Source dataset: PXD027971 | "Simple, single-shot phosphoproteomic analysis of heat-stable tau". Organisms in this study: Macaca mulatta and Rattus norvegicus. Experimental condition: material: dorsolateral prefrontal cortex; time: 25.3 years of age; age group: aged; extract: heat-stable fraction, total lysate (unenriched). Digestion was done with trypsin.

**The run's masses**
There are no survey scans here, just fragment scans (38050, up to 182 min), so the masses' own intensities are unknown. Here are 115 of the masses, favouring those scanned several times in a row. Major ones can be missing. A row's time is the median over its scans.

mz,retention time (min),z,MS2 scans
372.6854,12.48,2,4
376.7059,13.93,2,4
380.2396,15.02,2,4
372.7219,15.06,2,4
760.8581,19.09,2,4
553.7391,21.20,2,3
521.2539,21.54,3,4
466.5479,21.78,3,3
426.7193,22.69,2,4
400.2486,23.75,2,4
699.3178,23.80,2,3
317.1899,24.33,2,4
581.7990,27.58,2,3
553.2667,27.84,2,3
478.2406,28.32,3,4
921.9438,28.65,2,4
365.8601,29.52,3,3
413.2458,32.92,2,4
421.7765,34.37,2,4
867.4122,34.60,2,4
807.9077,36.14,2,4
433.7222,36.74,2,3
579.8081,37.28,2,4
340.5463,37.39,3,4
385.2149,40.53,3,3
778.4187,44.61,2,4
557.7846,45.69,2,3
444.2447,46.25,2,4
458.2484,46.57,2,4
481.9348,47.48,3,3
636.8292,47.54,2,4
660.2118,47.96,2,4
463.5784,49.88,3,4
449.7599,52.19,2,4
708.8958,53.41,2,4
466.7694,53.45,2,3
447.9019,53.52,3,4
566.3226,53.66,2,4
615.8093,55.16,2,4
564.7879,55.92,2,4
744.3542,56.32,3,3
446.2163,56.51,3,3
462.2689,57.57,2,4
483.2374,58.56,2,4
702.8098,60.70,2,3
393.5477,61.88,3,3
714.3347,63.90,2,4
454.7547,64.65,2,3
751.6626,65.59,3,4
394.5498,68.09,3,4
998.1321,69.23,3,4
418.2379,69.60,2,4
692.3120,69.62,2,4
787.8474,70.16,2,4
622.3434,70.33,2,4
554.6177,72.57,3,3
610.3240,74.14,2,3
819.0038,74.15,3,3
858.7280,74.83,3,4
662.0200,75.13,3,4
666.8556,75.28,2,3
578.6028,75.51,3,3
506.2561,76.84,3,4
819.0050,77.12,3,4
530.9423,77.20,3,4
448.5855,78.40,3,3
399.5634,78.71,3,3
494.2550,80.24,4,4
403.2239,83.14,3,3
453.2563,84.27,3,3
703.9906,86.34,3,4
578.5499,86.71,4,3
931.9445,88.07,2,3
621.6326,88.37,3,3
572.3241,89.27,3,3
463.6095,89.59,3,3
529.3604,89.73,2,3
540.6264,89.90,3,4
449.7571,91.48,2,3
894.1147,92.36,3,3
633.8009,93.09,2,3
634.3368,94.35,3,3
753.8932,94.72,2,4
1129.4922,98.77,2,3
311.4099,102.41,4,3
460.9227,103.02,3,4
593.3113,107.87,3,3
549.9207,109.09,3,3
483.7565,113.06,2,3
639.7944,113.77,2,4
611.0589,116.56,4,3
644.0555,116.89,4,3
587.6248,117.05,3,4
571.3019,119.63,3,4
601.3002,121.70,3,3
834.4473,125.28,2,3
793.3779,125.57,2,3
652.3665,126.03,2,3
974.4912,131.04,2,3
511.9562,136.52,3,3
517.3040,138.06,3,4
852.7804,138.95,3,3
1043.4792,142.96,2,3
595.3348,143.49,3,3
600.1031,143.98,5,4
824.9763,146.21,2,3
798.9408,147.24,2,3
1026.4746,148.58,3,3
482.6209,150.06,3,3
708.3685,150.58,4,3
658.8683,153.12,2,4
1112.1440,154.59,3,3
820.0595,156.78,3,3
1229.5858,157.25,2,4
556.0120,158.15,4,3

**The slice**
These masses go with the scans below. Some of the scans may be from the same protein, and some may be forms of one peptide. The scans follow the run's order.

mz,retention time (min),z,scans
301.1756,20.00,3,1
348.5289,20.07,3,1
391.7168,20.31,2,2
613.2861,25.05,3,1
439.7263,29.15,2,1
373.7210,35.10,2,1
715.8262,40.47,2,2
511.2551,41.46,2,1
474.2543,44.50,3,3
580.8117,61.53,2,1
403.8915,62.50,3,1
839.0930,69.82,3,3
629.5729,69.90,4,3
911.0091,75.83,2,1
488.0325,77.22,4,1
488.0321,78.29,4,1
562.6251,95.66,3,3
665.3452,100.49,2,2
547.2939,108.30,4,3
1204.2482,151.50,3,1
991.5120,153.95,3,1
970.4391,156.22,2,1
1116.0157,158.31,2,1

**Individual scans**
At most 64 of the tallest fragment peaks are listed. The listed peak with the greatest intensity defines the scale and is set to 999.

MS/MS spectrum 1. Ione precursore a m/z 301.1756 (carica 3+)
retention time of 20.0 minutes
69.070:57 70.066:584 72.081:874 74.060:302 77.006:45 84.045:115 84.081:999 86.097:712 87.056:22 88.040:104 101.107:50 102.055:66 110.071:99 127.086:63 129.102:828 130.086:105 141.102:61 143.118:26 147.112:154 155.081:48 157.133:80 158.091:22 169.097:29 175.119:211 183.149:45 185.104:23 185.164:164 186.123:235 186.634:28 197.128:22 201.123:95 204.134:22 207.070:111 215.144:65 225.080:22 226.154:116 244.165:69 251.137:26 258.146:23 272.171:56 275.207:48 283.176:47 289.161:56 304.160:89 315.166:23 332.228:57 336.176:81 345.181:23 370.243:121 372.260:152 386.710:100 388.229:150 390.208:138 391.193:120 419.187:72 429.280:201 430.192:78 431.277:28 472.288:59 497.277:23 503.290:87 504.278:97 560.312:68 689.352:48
ID: KSQEGKPK
ID confidence: probable, 90%
Ion assignments: 70.066 -> immonium P; 74.060 -> y1++; 84.045 -> immonium E-H2O; 84.081 -> immonium K-NH3; 101.107 -> a1+; 102.055 -> immonium E; 129.102 -> y1-H2O+; 130.086 -> y1-NH3+; 147.112 -> y1+; 186.634 -> y3++; 215.144 -> y4++; 226.154 -> y2-H2O+; 244.165 -> y2+; 372.260 -> y3+; 429.280 -> y4+

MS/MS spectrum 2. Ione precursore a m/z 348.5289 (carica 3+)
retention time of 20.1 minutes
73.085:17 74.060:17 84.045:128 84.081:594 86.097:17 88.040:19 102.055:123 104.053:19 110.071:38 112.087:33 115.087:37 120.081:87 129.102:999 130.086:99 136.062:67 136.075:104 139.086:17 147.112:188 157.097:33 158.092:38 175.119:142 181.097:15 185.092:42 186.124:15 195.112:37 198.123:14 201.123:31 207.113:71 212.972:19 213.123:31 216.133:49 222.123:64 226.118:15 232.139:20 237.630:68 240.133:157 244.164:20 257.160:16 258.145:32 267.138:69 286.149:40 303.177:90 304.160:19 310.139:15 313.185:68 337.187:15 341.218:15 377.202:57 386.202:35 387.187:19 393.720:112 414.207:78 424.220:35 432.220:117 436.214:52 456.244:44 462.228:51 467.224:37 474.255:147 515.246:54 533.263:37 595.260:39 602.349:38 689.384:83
ID: EKPSKPTEK
ID confidence: confident, 99%
Ion assignments: 74.060 -> y1++; 84.045 -> immonium E-H2O; 84.081 -> immonium K-NH3; 102.055 -> a1+; 129.102 -> y1-H2O+; 130.086 -> y1-NH3+; 147.112 -> y1+; 237.630 -> y4++; 240.133 -> b2-H2O+; 258.145 -> b2+; 313.185 -> int. KPS; 337.187 -> b3-H2O+; 377.202 -> y3+; 393.720 -> y7++; 424.220 -> b4-H2O+; 456.244 -> y4-H2O+; 474.255 -> y4+; 602.349 -> y5+; 689.384 -> y6+

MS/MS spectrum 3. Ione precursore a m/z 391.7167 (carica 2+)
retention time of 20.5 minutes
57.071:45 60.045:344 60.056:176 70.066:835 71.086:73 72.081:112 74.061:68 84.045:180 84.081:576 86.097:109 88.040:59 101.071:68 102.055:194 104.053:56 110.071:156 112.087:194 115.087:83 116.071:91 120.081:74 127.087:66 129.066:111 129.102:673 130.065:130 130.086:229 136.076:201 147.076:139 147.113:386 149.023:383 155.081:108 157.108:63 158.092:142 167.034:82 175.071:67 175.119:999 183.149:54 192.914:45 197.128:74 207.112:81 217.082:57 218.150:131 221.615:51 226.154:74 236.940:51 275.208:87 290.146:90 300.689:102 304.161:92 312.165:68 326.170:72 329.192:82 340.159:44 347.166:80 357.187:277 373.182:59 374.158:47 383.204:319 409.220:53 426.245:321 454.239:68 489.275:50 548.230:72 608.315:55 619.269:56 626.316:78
ID: RAEPPGR
ID confidence: probable, 90%
Ion assignments: 70.066 -> immonium P; 84.045 -> immonium E-H2O; 102.055 -> immonium E; 112.087 -> immonium R-NH3; 157.108 -> y1-H2O+; 158.092 -> y1-NH3+; 175.119 -> y1+; 312.165 -> y3-NH3+; 329.192 -> y3+; 340.159 -> b3-NH3+; 357.187 -> b3+; 383.204 -> precursor-NH3++; 409.220 -> y4-NH3+; 426.245 -> y4+; 454.239 -> b4+; 608.315 -> b6+

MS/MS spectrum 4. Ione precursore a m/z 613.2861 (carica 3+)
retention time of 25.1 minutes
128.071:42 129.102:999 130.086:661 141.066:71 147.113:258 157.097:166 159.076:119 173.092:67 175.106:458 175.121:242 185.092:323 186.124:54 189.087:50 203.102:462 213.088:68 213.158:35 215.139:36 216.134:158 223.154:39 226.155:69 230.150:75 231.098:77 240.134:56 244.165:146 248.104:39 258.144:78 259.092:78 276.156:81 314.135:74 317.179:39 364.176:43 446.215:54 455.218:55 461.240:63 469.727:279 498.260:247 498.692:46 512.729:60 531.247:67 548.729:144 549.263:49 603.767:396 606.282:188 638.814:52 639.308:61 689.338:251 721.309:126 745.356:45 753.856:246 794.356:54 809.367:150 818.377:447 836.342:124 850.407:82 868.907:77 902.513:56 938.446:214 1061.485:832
ID: TTEETSKPKDDERNTS
ID confidence: confident, 99%
Ion assignments: 175.106 -> a2+; 185.092 -> b2-H2O+; 189.087 -> y2-H2O+; 203.102 -> b2+; 213.088 -> int. TE-H2O; 216.134 -> int. SK; 226.155 -> int. KP; 231.098 -> int. TE; 259.092 -> int. EE; 314.135 -> b3-H2O+; 317.179 -> int. TSK; 531.247 -> y9++; 606.282 -> y5+; 638.814 -> y11++; 689.338 -> y12++; 721.309 -> y6+; 745.356 -> y13-NH3++; 753.856 -> y13++; 809.367 -> y14-H2O++; 818.377 -> y14++; 836.342 -> y7+; 868.907 -> y15++; 1061.485 -> y9+

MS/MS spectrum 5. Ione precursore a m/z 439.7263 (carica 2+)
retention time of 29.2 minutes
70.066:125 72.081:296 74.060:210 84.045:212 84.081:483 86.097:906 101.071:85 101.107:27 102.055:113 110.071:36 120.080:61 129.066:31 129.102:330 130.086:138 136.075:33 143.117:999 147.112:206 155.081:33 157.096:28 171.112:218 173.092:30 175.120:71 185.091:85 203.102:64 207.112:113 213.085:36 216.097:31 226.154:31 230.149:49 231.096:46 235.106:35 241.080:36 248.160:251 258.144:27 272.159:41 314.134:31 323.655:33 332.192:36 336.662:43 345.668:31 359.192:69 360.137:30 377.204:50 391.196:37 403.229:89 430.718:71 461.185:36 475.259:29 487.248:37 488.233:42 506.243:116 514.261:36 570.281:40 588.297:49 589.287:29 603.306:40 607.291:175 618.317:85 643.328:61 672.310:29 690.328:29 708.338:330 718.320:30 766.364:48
ID: GLTTEETK
ID confidence: confident, 99%
Ion assignments: 74.060 -> immonium T; 84.045 -> immonium E-H2O; 84.081 -> immonium K-NH3; 86.097 -> immonium L/I; 101.107 -> immonium K; 102.055 -> immonium E; 129.102 -> y1-H2O+; 130.086 -> y1-NH3+; 143.117 -> a2+; 147.112 -> y1+; 171.112 -> b2+; 185.091 -> int. TT-H2O; 203.102 -> int. TT; 213.085 -> int. TE-H2O; 230.149 -> y2-H2O+; 231.096 -> int. TE; 248.160 -> y2+; 272.159 -> b3+; 345.668 -> y6-H2O++; 359.192 -> y3-H2O+; 360.137 -> int. TEE; 377.204 -> y3+; 430.718 -> precursor-H2O++; 461.185 -> int. TTEE; 488.233 -> y4-H2O+; 506.243 -> y4+; 607.291 -> y5+; 690.328 -> y6-H2O+; 708.338 -> y6+

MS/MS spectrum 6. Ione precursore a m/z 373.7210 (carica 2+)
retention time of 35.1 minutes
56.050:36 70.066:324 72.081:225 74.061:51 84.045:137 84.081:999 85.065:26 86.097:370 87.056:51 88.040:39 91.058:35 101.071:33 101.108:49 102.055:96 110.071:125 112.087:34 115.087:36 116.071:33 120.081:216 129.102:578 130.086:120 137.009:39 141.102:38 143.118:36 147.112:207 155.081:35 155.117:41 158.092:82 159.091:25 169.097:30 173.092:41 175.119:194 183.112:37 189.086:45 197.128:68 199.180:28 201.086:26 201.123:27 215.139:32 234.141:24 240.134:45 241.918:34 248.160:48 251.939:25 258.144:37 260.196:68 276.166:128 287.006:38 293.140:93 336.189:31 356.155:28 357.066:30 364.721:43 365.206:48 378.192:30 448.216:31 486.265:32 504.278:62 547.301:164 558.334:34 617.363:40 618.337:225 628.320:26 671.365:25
ID: KAGALMR
ID confidence: probable, 95%
Ion assignments: 84.081 -> immonium K-NH3; 86.097 -> immonium L/I; 101.108 -> a1+; 112.087 -> immonium R-NH3; 158.092 -> y1-NH3+; 175.119 -> y1+; 183.112 -> b2-NH3+; 240.134 -> b3-NH3+; 364.721 -> precursor-H2O++; 365.206 -> precursor-NH3++; 547.301 -> y5+; 618.337 -> y6+

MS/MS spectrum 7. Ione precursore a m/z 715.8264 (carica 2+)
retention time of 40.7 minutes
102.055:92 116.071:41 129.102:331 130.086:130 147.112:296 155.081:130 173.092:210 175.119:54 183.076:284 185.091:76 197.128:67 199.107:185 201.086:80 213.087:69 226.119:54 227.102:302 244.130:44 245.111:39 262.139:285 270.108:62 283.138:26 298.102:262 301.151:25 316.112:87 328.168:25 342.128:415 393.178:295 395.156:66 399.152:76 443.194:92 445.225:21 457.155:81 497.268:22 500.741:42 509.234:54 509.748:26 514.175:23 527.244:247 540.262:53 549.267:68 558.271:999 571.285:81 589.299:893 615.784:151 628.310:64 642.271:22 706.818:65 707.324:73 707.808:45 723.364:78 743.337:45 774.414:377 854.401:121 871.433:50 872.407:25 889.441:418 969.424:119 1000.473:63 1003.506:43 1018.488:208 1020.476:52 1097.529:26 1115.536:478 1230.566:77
ID: EADPEDGKPVMDK
ID confidence: confident, 99%
Ion assignments: 102.055 -> a1+; 129.102 -> y1-H2O+; 130.086 -> y1-NH3+; 147.112 -> y1+; 173.092 -> a2+; 183.076 -> b2-H2O+; 185.091 -> int. DP-CO; 197.128 -> int. PV; 199.107 -> int. PE-CO; 201.086 -> b2+; 213.087 -> int. DP; 227.102 -> int. PE; 244.130 -> y2-H2O+; 245.111 -> y2-NH3+; 262.139 -> y2+; 298.102 -> b3-H2O+; 301.151 -> int. DGK; 316.112 -> b3+; 328.168 -> int. PVM; 342.128 -> int. DPE; 393.178 -> y3+; 395.156 -> b4-H2O+; 399.152 -> int. PEDG; 443.194 -> int. PVMD; 445.225 -> y8++; 457.155 -> int. DPED; 500.741 -> y9-H2O++; 509.748 -> y9++; 527.244 -> int. PEDGK; 549.267 -> y10-H2O++; 558.271 -> y10++; 571.285 -> y5-H2O+; 589.299 -> y5+; 615.784 -> y11++; 706.818 -> precursor-H2O++; 707.324 -> precursor-H2O++ 13C; 774.414 -> y7+; 871.433 -> y8-H2O+; 872.407 -> y8-NH3+; 889.441 -> y8+; 1000.473 -> y9-H2O+; 1018.488 -> y9+; 1097.529 -> y10-H2O+; 1115.536 -> y10+; 1230.566 -> y11+

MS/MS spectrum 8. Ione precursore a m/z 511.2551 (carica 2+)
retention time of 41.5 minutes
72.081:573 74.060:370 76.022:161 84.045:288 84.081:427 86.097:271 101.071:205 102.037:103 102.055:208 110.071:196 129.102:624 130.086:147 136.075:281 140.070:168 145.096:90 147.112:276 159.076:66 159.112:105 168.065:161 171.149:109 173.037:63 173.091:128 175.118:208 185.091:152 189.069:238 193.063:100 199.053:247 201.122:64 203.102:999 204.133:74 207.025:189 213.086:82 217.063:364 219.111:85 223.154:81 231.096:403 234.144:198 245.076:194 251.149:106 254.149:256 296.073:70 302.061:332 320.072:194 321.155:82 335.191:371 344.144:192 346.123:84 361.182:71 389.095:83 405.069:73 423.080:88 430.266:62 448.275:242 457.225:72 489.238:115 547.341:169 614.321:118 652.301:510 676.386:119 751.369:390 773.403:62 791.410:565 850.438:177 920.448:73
ID: TEDEVLTSK
ID confidence: confident, 99%
Ion assignments: 72.081 -> immonium V; 74.060 -> a1+; 84.045 -> immonium E-H2O; 84.081 -> immonium K-NH3; 86.097 -> immonium L/I; 102.055 -> immonium E; 129.102 -> y1-H2O+; 130.086 -> y1-NH3+; 147.112 -> y1+; 203.102 -> a2+; 213.086 -> b2-H2O+; 231.096 -> b2+; 234.144 -> y2+; 335.191 -> y3+; 344.144 -> int. DEV; 346.123 -> b3+; 430.266 -> y4-H2O+; 448.275 -> y4+; 457.225 -> int. DEVL; 547.341 -> y5+; 676.386 -> y6+; 773.403 -> y7-H2O+; 791.410 -> y7+; 920.448 -> y8+

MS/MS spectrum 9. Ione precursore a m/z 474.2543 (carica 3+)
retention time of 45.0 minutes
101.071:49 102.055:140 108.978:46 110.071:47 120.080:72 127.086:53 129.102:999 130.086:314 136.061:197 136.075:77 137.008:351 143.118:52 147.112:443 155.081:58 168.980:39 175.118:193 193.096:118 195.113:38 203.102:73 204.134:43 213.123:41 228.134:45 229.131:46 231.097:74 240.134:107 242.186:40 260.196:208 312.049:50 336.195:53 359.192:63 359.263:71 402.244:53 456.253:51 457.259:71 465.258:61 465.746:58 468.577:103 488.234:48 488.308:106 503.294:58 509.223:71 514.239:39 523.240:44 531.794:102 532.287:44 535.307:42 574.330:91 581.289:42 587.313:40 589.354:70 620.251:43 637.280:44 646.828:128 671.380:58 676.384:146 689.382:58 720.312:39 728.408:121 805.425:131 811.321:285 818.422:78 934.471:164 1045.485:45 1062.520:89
ID: KTEKEESTEVLK
ID confidence: confident, 99%
Ion assignments: 102.055 -> immonium E; 129.102 -> y1-H2O+; 130.086 -> y1-NH3+; 147.112 -> y1+; 213.123 -> b2-NH3+; 242.186 -> y2-H2O+; 260.196 -> y2+; 359.192 -> b3+; 359.263 -> y3+; 468.577 -> precursor-NH3+++; 488.234 -> int. TEKE; 488.308 -> y4+; 523.240 -> b9-NH3++; 531.794 -> y9++; 581.289 -> b10++; 589.354 -> y5+; 646.828 -> y11++; 676.384 -> y6+; 805.425 -> y7+; 934.471 -> y8+

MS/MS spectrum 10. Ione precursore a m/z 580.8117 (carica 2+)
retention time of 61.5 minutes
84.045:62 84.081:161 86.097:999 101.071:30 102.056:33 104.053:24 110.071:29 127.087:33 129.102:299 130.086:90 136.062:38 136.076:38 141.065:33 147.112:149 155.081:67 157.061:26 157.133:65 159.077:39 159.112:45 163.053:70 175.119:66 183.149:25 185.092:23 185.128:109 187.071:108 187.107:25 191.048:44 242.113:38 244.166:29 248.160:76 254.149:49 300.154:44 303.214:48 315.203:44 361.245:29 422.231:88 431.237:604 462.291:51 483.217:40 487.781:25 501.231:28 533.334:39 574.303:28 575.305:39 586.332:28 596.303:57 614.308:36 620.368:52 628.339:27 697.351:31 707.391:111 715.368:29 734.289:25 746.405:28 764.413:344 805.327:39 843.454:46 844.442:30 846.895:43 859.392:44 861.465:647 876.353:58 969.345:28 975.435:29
ID: ADLPGSSATLTK
ID confidence: confident, 99%
Ion assignments: 84.081 -> immonium K-NH3; 86.097 -> immonium L/I; 127.087 -> int. PG-CO; 129.102 -> y1-H2O+; 130.086 -> y1-NH3+; 147.112 -> y1+; 155.081 -> int. PG; 159.077 -> a2+; 187.071 -> b2+; 242.113 -> int. PGS; 248.160 -> y2+; 300.154 -> b3+; 361.245 -> y3+; 422.231 -> y9-H2O++; 431.237 -> y9++; 462.291 -> y4+; 487.781 -> y10++; 501.231 -> int. PGSSAT; 533.334 -> y5+; 707.391 -> y7+; 746.405 -> y8-H2O+; 764.413 -> y8+; 843.454 -> y9-H2O+; 844.442 -> y9-NH3+; 861.465 -> y9+

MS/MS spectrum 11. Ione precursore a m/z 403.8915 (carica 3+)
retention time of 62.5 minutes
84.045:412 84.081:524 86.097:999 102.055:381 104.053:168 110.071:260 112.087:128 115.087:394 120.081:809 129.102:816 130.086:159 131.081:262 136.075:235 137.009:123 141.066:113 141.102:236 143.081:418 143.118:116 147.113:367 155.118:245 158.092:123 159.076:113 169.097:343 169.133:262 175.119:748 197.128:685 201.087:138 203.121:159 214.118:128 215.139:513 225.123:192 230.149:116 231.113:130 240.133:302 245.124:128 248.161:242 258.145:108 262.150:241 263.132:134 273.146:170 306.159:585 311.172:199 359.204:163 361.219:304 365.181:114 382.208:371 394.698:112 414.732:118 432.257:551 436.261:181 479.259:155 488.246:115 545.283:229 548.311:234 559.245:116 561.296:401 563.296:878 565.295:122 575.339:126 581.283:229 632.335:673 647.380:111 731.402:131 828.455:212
ID: AAAPAPVAEAVSR
ID confidence: confident, 99%
Ion assignments: 84.045 -> immonium E-H2O; 102.055 -> immonium E; 112.087 -> immonium R-NH3; 115.087 -> a2+; 143.081 -> b2+; 158.092 -> y1-NH3+; 175.119 -> y1+; 214.118 -> b3+; 240.133 -> int. AAP; 245.124 -> y2-NH3+; 258.145 -> int. AVS; 262.150 -> y2+; 311.172 -> b4+; 361.219 -> y3+; 382.208 -> b5+; 414.732 -> y8++; 432.257 -> y4+; 479.259 -> b6+; 561.296 -> y5+; 565.295 -> int. PAPVAE; 632.335 -> y6+; 731.402 -> y7+; 828.455 -> y8+

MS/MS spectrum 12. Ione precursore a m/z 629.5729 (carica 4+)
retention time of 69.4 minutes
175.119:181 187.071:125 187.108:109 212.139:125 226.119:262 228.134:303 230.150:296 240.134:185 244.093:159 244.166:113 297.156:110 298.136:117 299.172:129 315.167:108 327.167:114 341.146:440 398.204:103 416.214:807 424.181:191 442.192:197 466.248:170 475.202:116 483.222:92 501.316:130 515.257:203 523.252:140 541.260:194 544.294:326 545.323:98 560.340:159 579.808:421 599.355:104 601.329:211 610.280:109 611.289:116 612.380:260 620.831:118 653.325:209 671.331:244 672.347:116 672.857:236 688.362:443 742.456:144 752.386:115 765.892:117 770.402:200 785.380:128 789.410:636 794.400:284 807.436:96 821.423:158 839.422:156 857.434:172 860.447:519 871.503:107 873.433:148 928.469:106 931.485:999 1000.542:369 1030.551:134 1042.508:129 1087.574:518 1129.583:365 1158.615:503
ID: TKPQDTVSAGGESVAGVAATSGKPGDK
ID confidence: confident, 99%
Ion assignments: 187.071 -> int. GE; 187.108 -> int. VS; 212.139 -> b2-H2O+; 226.119 -> int. PQ; 228.134 -> b4++; 230.150 -> b2+; 244.093 -> int. QD; 299.172 -> int. AGVA; 315.167 -> int. VSAG; 327.167 -> b6-H2O++; 341.146 -> int. PQD; 398.204 -> y4-H2O+; 416.214 -> y4+; 442.192 -> int. PQDT; 466.248 -> y10++; 541.260 -> int. PQDTV; 544.294 -> y12++; 579.808 -> y13++; 601.329 -> y6+; 620.831 -> y14-NH3++; 653.325 -> b6-H2O+; 671.331 -> b6+; 672.857 -> y15++; 688.362 -> y7+; 752.386 -> b7-H2O+; 765.892 -> y17++; 770.402 -> b7+; 789.410 -> y8+; 794.400 -> y18++; 839.422 -> b8-H2O+; 857.434 -> b8+; 860.447 -> y9+; 873.433 -> y20++; 928.469 -> b9+; 931.485 -> y10+; 1030.551 -> y11+; 1042.508 -> b11+; 1087.574 -> y12+; 1158.615 -> y13+

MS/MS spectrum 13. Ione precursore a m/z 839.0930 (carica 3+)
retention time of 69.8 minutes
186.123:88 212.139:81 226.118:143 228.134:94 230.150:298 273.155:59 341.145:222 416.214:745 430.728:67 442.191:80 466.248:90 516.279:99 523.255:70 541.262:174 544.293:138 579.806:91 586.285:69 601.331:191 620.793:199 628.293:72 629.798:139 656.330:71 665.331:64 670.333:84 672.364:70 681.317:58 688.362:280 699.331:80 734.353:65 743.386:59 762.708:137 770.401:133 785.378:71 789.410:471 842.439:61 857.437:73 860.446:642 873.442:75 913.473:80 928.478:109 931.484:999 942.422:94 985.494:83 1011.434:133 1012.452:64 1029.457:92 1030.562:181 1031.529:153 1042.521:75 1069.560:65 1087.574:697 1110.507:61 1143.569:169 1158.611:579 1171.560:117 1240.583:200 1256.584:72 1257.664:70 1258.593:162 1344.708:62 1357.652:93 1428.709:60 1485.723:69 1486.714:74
The same neutral mass as scan 12, in a different charge state and at about the same time. Recurring here: scan 12's y10+, y10++, y11+, y12+, y12++, y13+, y13++ and y20++.
ID: TKPQDTVSAGGESVAGVAATSGKPGDK
ID confidence: confident, 99%
Ion assignments: 186.123 -> int. GK; 212.139 -> b2-H2O+; 226.118 -> int. PQ; 228.134 -> b4++; 230.150 -> b2+; 273.155 -> int. SGK; 341.145 -> int. PQD; 416.214 -> y4+; 430.728 -> y9++; 442.191 -> int. PQDT; 466.248 -> y10++; 541.262 -> int. PQDTV; 544.293 -> y12++; 579.806 -> y13++; 586.285 -> b12++; 601.331 -> y6+; 620.793 -> b13-H2O++; 628.293 -> int. PQDTVS; 629.798 -> b13++; 670.333 -> b14-H2O++; 688.362 -> y7+; 734.353 -> b16-H2O++; 762.708 -> y25+++; 770.401 -> b7+; 789.410 -> y8+; 842.439 -> y9-H2O+; 857.437 -> b8+; 860.446 -> y9+; 873.442 -> y20++; 913.473 -> y10-H2O+; 928.478 -> b9+; 931.484 -> y10+; 985.494 -> b10+; 1030.562 -> y11+; 1042.521 -> b11+; 1069.560 -> y12-H2O+; 1087.574 -> y12+; 1143.569 -> y25++; 1158.611 -> y13+; 1171.560 -> b12+; 1240.583 -> b13-H2O+; 1257.664 -> y14+; 1258.593 -> b13+; 1344.708 -> y15+; 1357.652 -> b14+; 1428.709 -> b15+; 1485.723 -> b16+; 1486.714 -> b16+ 13C

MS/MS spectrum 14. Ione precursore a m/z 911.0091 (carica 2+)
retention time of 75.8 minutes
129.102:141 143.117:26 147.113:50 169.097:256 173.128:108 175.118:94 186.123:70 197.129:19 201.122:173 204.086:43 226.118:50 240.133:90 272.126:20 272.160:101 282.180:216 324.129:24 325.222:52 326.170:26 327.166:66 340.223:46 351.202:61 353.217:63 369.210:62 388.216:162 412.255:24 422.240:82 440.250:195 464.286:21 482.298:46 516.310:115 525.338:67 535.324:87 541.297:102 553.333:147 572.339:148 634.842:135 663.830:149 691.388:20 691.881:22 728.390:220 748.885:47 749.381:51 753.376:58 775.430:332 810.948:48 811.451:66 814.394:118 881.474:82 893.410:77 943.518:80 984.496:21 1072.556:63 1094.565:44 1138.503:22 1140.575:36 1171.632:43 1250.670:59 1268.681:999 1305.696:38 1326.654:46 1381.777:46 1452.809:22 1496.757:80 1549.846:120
ID: SLAPALPVESKPDKPSGK
ID confidence: confident, 99%
Ion assignments: 129.102 -> y1-H2O+; 147.113 -> y1+; 169.097 -> int. AP; 173.128 -> a2+; 186.123 -> y2-H2O+; 197.129 -> int. PV; 201.122 -> b2+; 240.133 -> int. APA; 272.160 -> b3+; 282.180 -> int. LAP; 326.170 -> int. PVE; 351.202 -> b4-H2O+; 353.217 -> int. LAPA; 369.210 -> b4+; 388.216 -> y4+; 412.255 -> a5+; 422.240 -> b5-H2O+; 440.250 -> b5+; 516.310 -> y5+; 525.338 -> a6+; 535.324 -> b6-H2O+; 541.297 -> int. PVESK; 553.333 -> b6+; 634.842 -> y12++; 691.388 -> y13++; 728.390 -> y7+; 775.430 -> y15++; 810.948 -> y16++; 811.451 -> y16++ 13C; 943.518 -> y9+; 1072.556 -> y10+; 1171.632 -> y11+; 1250.670 -> y12-H2O+; 1268.681 -> y12+; 1305.696 -> b13+; 1381.777 -> y13+; 1452.809 -> y14+; 1549.846 -> y15+

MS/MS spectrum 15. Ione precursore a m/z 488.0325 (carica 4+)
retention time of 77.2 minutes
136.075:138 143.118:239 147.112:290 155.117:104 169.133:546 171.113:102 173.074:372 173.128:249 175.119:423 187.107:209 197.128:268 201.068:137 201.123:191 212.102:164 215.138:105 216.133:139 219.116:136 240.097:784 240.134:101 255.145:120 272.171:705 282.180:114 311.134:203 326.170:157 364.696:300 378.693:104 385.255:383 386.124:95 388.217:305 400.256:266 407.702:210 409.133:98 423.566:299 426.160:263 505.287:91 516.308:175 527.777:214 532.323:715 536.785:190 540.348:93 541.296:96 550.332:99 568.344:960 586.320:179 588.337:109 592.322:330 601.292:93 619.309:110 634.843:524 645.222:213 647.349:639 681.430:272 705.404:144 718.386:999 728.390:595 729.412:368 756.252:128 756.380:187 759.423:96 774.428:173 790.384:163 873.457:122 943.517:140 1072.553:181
Compared with scan 14, the neutral mass is about 128.10 Da heavier. Recurring here: that scan's y1+, y4+, y5+, y7+, y9+, y10+ and y12++. Shifted by that mass: scan 14's b3+ to 400.256 (b4+ here), b5+ to 568.344 (b6+ here), b6+ to 681.430 (b7+ here).
ID: KSLAPALPVESKPDKPSGK
ID confidence: confident, 99%
Ion assignments: 147.112 -> y1+; 187.107 -> y2-NH3+; 216.133 -> b2+; 240.134 -> int. APA; 282.180 -> int. LAP; 326.170 -> int. PVE; 364.696 -> y7++; 388.217 -> y4+; 400.256 -> b4+; 423.566 -> y12+++; 516.308 -> y5+; 527.777 -> y10-H2O++; 536.785 -> y10++; 540.348 -> a6+; 541.296 -> int. PVESK; 550.332 -> b6-H2O+; 568.344 -> b6+; 586.320 -> y11++; 634.843 -> y12++; 681.430 -> b7+; 718.386 -> y14-NH3++; 728.390 -> y7+; 943.517 -> y9+; 1072.553 -> y10+

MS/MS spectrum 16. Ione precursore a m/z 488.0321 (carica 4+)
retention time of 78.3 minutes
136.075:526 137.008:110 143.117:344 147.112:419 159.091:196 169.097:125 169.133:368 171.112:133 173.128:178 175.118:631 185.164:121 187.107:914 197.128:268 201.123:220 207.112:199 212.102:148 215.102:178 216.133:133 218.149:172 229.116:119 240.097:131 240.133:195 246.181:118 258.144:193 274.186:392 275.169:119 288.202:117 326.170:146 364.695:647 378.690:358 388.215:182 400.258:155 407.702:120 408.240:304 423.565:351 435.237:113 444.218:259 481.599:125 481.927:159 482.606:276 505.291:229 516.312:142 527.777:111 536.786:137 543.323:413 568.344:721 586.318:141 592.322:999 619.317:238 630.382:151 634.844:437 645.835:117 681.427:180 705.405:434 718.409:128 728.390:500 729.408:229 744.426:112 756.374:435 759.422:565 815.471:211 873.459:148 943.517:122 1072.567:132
Same precursor as scan 15. The peaks in common include scan 15's y7+, y7++, y9+, y10+, y10++, y11++, y12++ and y12+++.
ID: KSLAPALPVESKPDKPSGK
ID confidence: confident, 99%
Ion assignments: 147.112 -> y1+; 187.107 -> y2-NH3+; 216.133 -> b2+; 240.133 -> int. APA; 326.170 -> int. PVE; 364.695 -> y7++; 388.215 -> y4+; 400.258 -> b4+; 423.565 -> y12+++; 516.312 -> y5+; 527.777 -> y10-H2O++; 536.786 -> y10++; 568.344 -> b6+; 586.318 -> y11++; 634.844 -> y12++; 681.427 -> b7+; 728.390 -> y7+; 943.517 -> y9+; 1072.567 -> y10+

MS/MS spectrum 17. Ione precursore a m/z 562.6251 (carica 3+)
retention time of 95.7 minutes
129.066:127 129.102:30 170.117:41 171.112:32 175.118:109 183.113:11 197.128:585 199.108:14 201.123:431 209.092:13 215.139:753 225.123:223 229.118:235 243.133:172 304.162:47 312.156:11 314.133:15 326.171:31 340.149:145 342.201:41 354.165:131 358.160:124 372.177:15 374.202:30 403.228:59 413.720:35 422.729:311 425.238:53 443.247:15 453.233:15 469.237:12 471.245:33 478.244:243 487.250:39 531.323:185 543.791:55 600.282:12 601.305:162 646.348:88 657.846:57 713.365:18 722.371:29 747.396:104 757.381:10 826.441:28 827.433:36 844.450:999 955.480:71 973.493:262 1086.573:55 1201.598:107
ID: EIEIDIEPTDKVER
ID confidence: confident, 99%
Ion assignments: 171.112 -> int. PT-CO; 175.118 -> y1+; 199.108 -> int. PT; 201.123 -> int. ID-CO; 215.139 -> a2+; 225.123 -> b2-H2O+; 229.118 -> int. ID; 243.133 -> b2+; 304.162 -> y2+; 314.133 -> int. PTD; 340.149 -> int. EID-H2O; 342.201 -> int. IDI; 354.165 -> b3-H2O+; 358.160 -> int. EID; 372.177 -> b3+; 374.202 -> y6++; 403.228 -> y3+; 413.720 -> y7-H2O++; 422.729 -> y7++; 471.245 -> int. IEID; 478.244 -> y8-H2O++; 487.250 -> y8++; 531.323 -> y4+; 543.791 -> y9++; 600.282 -> b5+; 601.305 -> y10++; 646.348 -> y5+; 657.846 -> y11++; 713.365 -> b6+; 722.371 -> y12++; 747.396 -> y6+; 826.441 -> y7-H2O+; 844.450 -> y7+; 955.480 -> y8-H2O+; 973.493 -> y8+; 1086.573 -> y9+; 1201.598 -> y10+

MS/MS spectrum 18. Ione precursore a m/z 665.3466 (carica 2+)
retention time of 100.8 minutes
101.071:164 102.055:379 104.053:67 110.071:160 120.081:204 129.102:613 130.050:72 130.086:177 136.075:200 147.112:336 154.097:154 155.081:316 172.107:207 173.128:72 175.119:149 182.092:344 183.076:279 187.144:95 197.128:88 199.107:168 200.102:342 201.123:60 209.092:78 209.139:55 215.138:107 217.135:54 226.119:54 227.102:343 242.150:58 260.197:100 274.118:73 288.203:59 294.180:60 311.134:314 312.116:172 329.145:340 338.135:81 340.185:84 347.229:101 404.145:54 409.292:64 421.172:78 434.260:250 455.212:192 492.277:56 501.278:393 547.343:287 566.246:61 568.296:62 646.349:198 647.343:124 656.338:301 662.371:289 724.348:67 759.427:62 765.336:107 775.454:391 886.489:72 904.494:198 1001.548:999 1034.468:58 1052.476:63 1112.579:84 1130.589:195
ID: QAEPELDLSSIK
ID confidence: confident, 99%
Ion assignments: 101.071 -> a1+; 102.055 -> immonium E; 129.102 -> y1-H2O+; 130.086 -> y1-NH3+; 147.112 -> y1+; 172.107 -> a2+; 173.128 -> int. LS-CO; 182.092 -> b2-H2O+; 183.076 -> b2-NH3+; 199.107 -> int. EP-CO; 200.102 -> b2+; 201.123 -> int. LS; 209.092 -> int. EP-H2O; 227.102 -> int. EP; 260.197 -> y2+; 311.134 -> b3-H2O+; 312.116 -> b3-NH3+; 329.145 -> b3+; 340.185 -> int. PEL; 347.229 -> y3+; 434.260 -> y4+; 455.212 -> int. PELD; 492.277 -> y9-H2O++; 501.278 -> y9++; 547.343 -> y5+; 568.296 -> int. PELDL; 656.338 -> precursor-H2O++; 662.371 -> y6+; 765.336 -> b7-H2O+; 775.454 -> y7+; 886.489 -> y8-H2O+; 904.494 -> y8+; 1001.548 -> y9+; 1112.579 -> y10-H2O+; 1130.589 -> y10+

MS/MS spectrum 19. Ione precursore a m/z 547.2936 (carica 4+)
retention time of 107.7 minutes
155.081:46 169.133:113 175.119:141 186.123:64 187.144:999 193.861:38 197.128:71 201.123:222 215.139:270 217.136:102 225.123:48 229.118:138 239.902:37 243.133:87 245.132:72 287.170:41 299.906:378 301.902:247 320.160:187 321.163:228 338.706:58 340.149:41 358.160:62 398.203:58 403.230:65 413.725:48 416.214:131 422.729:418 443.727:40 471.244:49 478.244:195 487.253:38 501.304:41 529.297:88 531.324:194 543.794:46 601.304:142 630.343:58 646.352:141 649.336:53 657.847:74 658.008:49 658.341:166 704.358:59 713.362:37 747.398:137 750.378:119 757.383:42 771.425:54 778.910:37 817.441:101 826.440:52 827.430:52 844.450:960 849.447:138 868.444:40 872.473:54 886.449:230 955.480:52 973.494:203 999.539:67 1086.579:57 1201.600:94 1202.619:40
Compared with scan 17, this peptide measures about 500.29 Da heavier. The peaks in common include scan 17's y7++, y8+, y8++, y9+, y9++, y10+, y10++ and y11++. Shifted by that mass: that scan's b3+ to 872.473 (b8+ here).
ID: TLTGKEIEIDIEPTDKVER
ID confidence: confident, 99%
Ion assignments: 175.119 -> y1+; 186.123 -> int. GK; 187.144 -> a2+; 197.128 -> b2-H2O+; 201.123 -> int. ID-CO; 215.139 -> b2+; 225.123 -> int. EI-H2O; 229.118 -> int. ID; 243.133 -> int. EI; 287.170 -> int. TGK; 340.149 -> int. EID-H2O; 358.160 -> int. EID; 403.230 -> y3+; 413.725 -> y7-H2O++; 416.214 -> int. TGKE; 422.729 -> y7++; 471.244 -> int. IEID; 478.244 -> y8-H2O++; 487.253 -> y8++; 501.304 -> b5+; 531.324 -> y4+; 543.794 -> y9++; 601.304 -> y10++; 630.343 -> b6+; 646.352 -> y5+; 649.336 -> y11-NH3++; 657.847 -> y11++; 658.008 -> y17+++; 713.362 -> y12-H2O++; 747.398 -> y6+; 778.910 -> y13++; 826.440 -> y7-H2O+; 827.430 -> y7-NH3+; 844.450 -> y7+; 872.473 -> b8+; 955.480 -> y8-H2O+; 973.494 -> y8+; 1086.579 -> y9+; 1201.600 -> y10+

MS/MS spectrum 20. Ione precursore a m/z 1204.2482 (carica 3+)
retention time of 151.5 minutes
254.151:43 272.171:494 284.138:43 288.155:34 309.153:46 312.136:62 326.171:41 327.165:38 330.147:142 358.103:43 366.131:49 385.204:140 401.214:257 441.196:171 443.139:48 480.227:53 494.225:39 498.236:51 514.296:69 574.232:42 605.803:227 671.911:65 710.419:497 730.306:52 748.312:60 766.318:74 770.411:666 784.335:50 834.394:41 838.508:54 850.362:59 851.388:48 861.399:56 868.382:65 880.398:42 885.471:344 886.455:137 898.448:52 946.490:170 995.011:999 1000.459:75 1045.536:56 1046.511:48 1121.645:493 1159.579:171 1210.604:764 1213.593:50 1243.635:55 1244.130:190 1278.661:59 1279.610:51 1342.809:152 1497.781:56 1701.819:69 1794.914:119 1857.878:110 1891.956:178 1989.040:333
ID: ALSYDDTLEDPAPMTPPPSDMGSVPWKPVIPER as its M+2 isotope
ID confidence: probable, 90%
Ion assignments: 254.151 -> b3-H2O+; 284.138 -> int. PW; 312.136 -> int. PMT-H2O; 330.147 -> int. PMT; 366.131 -> int. SYD; 401.214 -> y3+; 494.225 -> int. PPPSD; 498.236 -> int. PAPMT; 514.296 -> y4+; 710.419 -> y6+; 748.312 -> b7-H2O+; 766.318 -> b7+; 838.508 -> y7+; 861.399 -> b8-H2O+; 946.490 -> y17++; 995.011 -> y18++; 1045.536 -> y19++; 1121.645 -> y9+; 1159.579 -> y21++; 1243.635 -> y23++; 1244.130 -> y23++ 13C; 1794.914 -> y16+; 1891.956 -> y17+; 1989.040 -> y18+

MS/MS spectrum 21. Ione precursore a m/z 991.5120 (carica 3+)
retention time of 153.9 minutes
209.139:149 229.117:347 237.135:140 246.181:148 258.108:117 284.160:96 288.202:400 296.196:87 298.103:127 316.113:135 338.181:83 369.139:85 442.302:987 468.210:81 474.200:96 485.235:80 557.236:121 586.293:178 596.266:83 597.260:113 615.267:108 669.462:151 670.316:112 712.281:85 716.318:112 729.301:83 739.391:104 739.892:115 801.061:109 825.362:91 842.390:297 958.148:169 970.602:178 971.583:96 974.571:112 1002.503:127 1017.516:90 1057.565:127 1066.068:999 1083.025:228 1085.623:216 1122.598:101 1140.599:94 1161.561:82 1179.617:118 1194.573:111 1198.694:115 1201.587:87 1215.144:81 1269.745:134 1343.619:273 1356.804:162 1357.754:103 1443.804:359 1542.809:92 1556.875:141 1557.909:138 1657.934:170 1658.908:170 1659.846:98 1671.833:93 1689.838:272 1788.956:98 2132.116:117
ID: VEEGEANLPSSAMTLSSAIDSVDKVPVVK
ID confidence: confident, 99%
Ion assignments: 229.117 -> b2+; 246.181 -> y2+; 258.108 -> int. GEA; 296.196 -> int. VPV; 298.103 -> int. EEG-H2O; 316.113 -> int. EEG; 442.302 -> y4+; 474.200 -> int. PSSAM; 597.260 -> b6-H2O+; 615.267 -> b6+; 669.462 -> y6+; 712.281 -> b7-NH3+; 729.301 -> b7+; 825.362 -> b8-NH3+; 842.390 -> b8+; 970.602 -> y9+; 1057.565 -> y21-NH3++; 1066.068 -> y21++; 1085.623 -> y10+; 1122.598 -> y22++; 1179.617 -> y23++; 1198.694 -> y11+; 1215.144 -> y24++; 1269.745 -> y12+; 1443.804 -> y14+; 1556.875 -> y15+; 1657.934 -> y16+; 1788.956 -> y17+

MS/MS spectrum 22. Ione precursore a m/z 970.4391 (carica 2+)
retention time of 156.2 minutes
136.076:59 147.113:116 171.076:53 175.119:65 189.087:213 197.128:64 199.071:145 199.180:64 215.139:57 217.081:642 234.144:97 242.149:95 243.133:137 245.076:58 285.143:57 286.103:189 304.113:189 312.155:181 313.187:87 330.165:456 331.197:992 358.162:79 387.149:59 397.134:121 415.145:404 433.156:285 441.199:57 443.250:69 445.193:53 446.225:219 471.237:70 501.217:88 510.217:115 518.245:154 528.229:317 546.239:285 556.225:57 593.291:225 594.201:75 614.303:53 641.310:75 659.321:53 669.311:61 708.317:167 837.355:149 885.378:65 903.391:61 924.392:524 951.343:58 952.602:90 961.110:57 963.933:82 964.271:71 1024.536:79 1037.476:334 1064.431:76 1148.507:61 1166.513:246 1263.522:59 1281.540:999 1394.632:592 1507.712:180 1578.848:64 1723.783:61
ID: SESELIDELSEDFDPSK
ID confidence: confident, 99%
Ion assignments: 147.113 -> y1+; 189.087 -> a2+; 199.071 -> b2-H2O+; 215.139 -> int. EL-CO; 217.081 -> b2+; 234.144 -> y2+; 243.133 -> int. EL; 245.076 -> int. DE; 286.103 -> b3-H2O+; 304.113 -> b3+; 312.155 -> int. SEL-H2O; 313.187 -> y3-H2O+; 330.165 -> int. SEL; 331.197 -> y3+; 358.162 -> int. IDE; 415.145 -> b4-H2O+; 433.156 -> b4+; 443.250 -> int. SELI; 445.193 -> int. DELS; 446.225 -> y4+; 518.245 -> a5+; 528.229 -> b5-H2O+; 546.239 -> b5+; 593.291 -> y5+; 641.310 -> b6-H2O+; 659.321 -> b6+; 708.317 -> y6+; 837.355 -> y7+; 885.378 -> b8-H2O+; 903.391 -> b8+; 924.392 -> y8+; 1037.476 -> y9+; 1148.507 -> y10-H2O+; 1166.513 -> y10+; 1281.540 -> y11+; 1394.632 -> y12+; 1507.712 -> y13+; 1723.783 -> y15+

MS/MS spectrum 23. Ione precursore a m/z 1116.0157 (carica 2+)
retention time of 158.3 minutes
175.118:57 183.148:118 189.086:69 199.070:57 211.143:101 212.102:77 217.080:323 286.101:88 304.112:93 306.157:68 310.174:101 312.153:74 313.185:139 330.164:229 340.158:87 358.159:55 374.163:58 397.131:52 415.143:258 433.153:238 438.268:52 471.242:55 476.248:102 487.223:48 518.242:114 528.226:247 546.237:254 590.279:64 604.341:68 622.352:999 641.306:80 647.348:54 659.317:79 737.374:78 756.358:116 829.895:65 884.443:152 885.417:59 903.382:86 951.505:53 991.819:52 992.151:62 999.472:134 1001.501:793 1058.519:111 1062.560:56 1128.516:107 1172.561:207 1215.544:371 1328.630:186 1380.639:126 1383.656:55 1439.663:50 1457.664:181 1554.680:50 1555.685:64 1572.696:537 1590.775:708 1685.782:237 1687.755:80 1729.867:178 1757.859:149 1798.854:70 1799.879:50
Against scan 22, this peptide measures about 291.15 Da heavier. Shared peaks include scan 22's b2+, b3+, b4+, b5+, b6+ and b8+. Shifted by that mass: that scan's y1+ to 438.268 (y3+ here), y3+ to 622.352 (y5+ here), y4+ to 737.374 (y6+ here), y5+ to 884.443 (y7+ here), y6+ to 999.472 (y8+ here).
ID: SESELIDELSEDFDPSKYK
ID confidence: confident, 99%
Ion assignments: 189.086 -> a2+; 199.070 -> b2-H2O+; 217.080 -> b2+; 286.101 -> b3-H2O+; 304.112 -> b3+; 310.174 -> y2+; 312.153 -> int. SEL-H2O; 313.185 -> int. PSK; 330.164 -> int. SEL; 358.159 -> int. IDE; 415.143 -> b4-H2O+; 433.153 -> b4+; 438.268 -> y3+; 471.242 -> int. ELID; 476.248 -> int. PSKY; 518.242 -> a5+; 528.226 -> b5-H2O+; 546.237 -> b5+; 604.341 -> y5-H2O+; 622.352 -> y5+; 641.306 -> b6-H2O+; 659.317 -> b6+; 737.374 -> y6+; 884.443 -> y7+; 903.382 -> b8+; 999.472 -> y8+; 1128.516 -> y9+; 1215.544 -> y10+; 1328.630 -> y11+; 1439.663 -> y12-H2O+; 1457.664 -> y12+; 1554.680 -> y13-H2O+; 1555.685 -> y13-H2O+ 13C; 1572.696 -> y13+; 1685.782 -> y14+; 1798.854 -> y15+

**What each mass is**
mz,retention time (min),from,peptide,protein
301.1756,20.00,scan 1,KSQEGKPK,CAST
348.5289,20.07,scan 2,EKPSKPTEK,CAST
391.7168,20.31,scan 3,RAEPPGR,TRIR
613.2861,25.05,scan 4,TTEETSKPKDDERNTS,CAST
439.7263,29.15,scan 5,GLTTEETK,Putative monooxygenase p33MONOX (A0A1D5QAK4)
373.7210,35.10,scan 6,KAGALMR,Shfl
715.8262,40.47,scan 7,EADPEDGKPVMDK,CAST
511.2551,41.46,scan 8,TEDEVLTSK,TRIR
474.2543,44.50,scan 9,KTEKEESTEVLK,CAST
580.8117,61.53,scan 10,ADLPGSSATLTK,SORBS2
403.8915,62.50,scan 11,AAAPAPVAEAVSR,CAST
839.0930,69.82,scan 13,TKPQDTVSAGGESVAGVAATSGKPGDK,CAST
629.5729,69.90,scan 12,TKPQDTVSAGGESVAGVAATSGKPGDK,CAST
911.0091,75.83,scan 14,SLAPALPVESKPDKPSGK,CAST
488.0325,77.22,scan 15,KSLAPALPVESKPDKPSGK,CAST
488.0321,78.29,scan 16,KSLAPALPVESKPDKPSGK,CAST
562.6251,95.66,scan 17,EIEIDIEPTDKVER,Nedd8
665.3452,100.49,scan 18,QAEPELDLSSIK,CAST
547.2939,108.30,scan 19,TLTGKEIEIDIEPTDKVER,Nedd8
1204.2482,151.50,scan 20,ALSYDDTLEDPAPMTPPPSDMGSVPWKPVIPER as its M+2 isotope,Putative monooxygenase p33MONOX (A0A1D5QAK4)
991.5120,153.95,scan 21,VEEGEANLPSSAMTLSSAIDSVDKVPVVK,Putative monooxygenase p33MONOX (A0A1D5QAK4)
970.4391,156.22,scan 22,SESELIDELSEDFDPSK,CAST
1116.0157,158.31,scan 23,SESELIDELSEDFDPSKYK,CAST

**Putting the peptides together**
- Scans 1, 2, 4, 7, 9, 11, 12, 13, 14, 15, 16, 18, 22 and 23: 12 peptides of Calpastatin (CAST, A0A1D5QBH0). These scans cover residues 119-126, 169-195, 200-218, 318-329, 370-381, 432-459, 465-477, 513-525 and 766-781 of its 781 residues.
- Scans 3 and 8: 2 peptides of Telomerase RNA component interacting RNase (TRIR, F7H2V4). These scans cover residues 7-13 and 138-146 of its 176 residues.
- Scans 5, 20 and 21: 3 peptides of Putative monooxygenase p33MONOX (KIAA1191, A0A1D5QAK4). These scans cover residues 30-62, 70-98 and 137-144 of its 305 residues.
- Scans 17 and 19: 2 peptides of Ubiquitin-like protein NEDD8 (Nedd8, Q71UE8, Rattus norvegicus). These scans cover residues 7-25 of its 81 residues.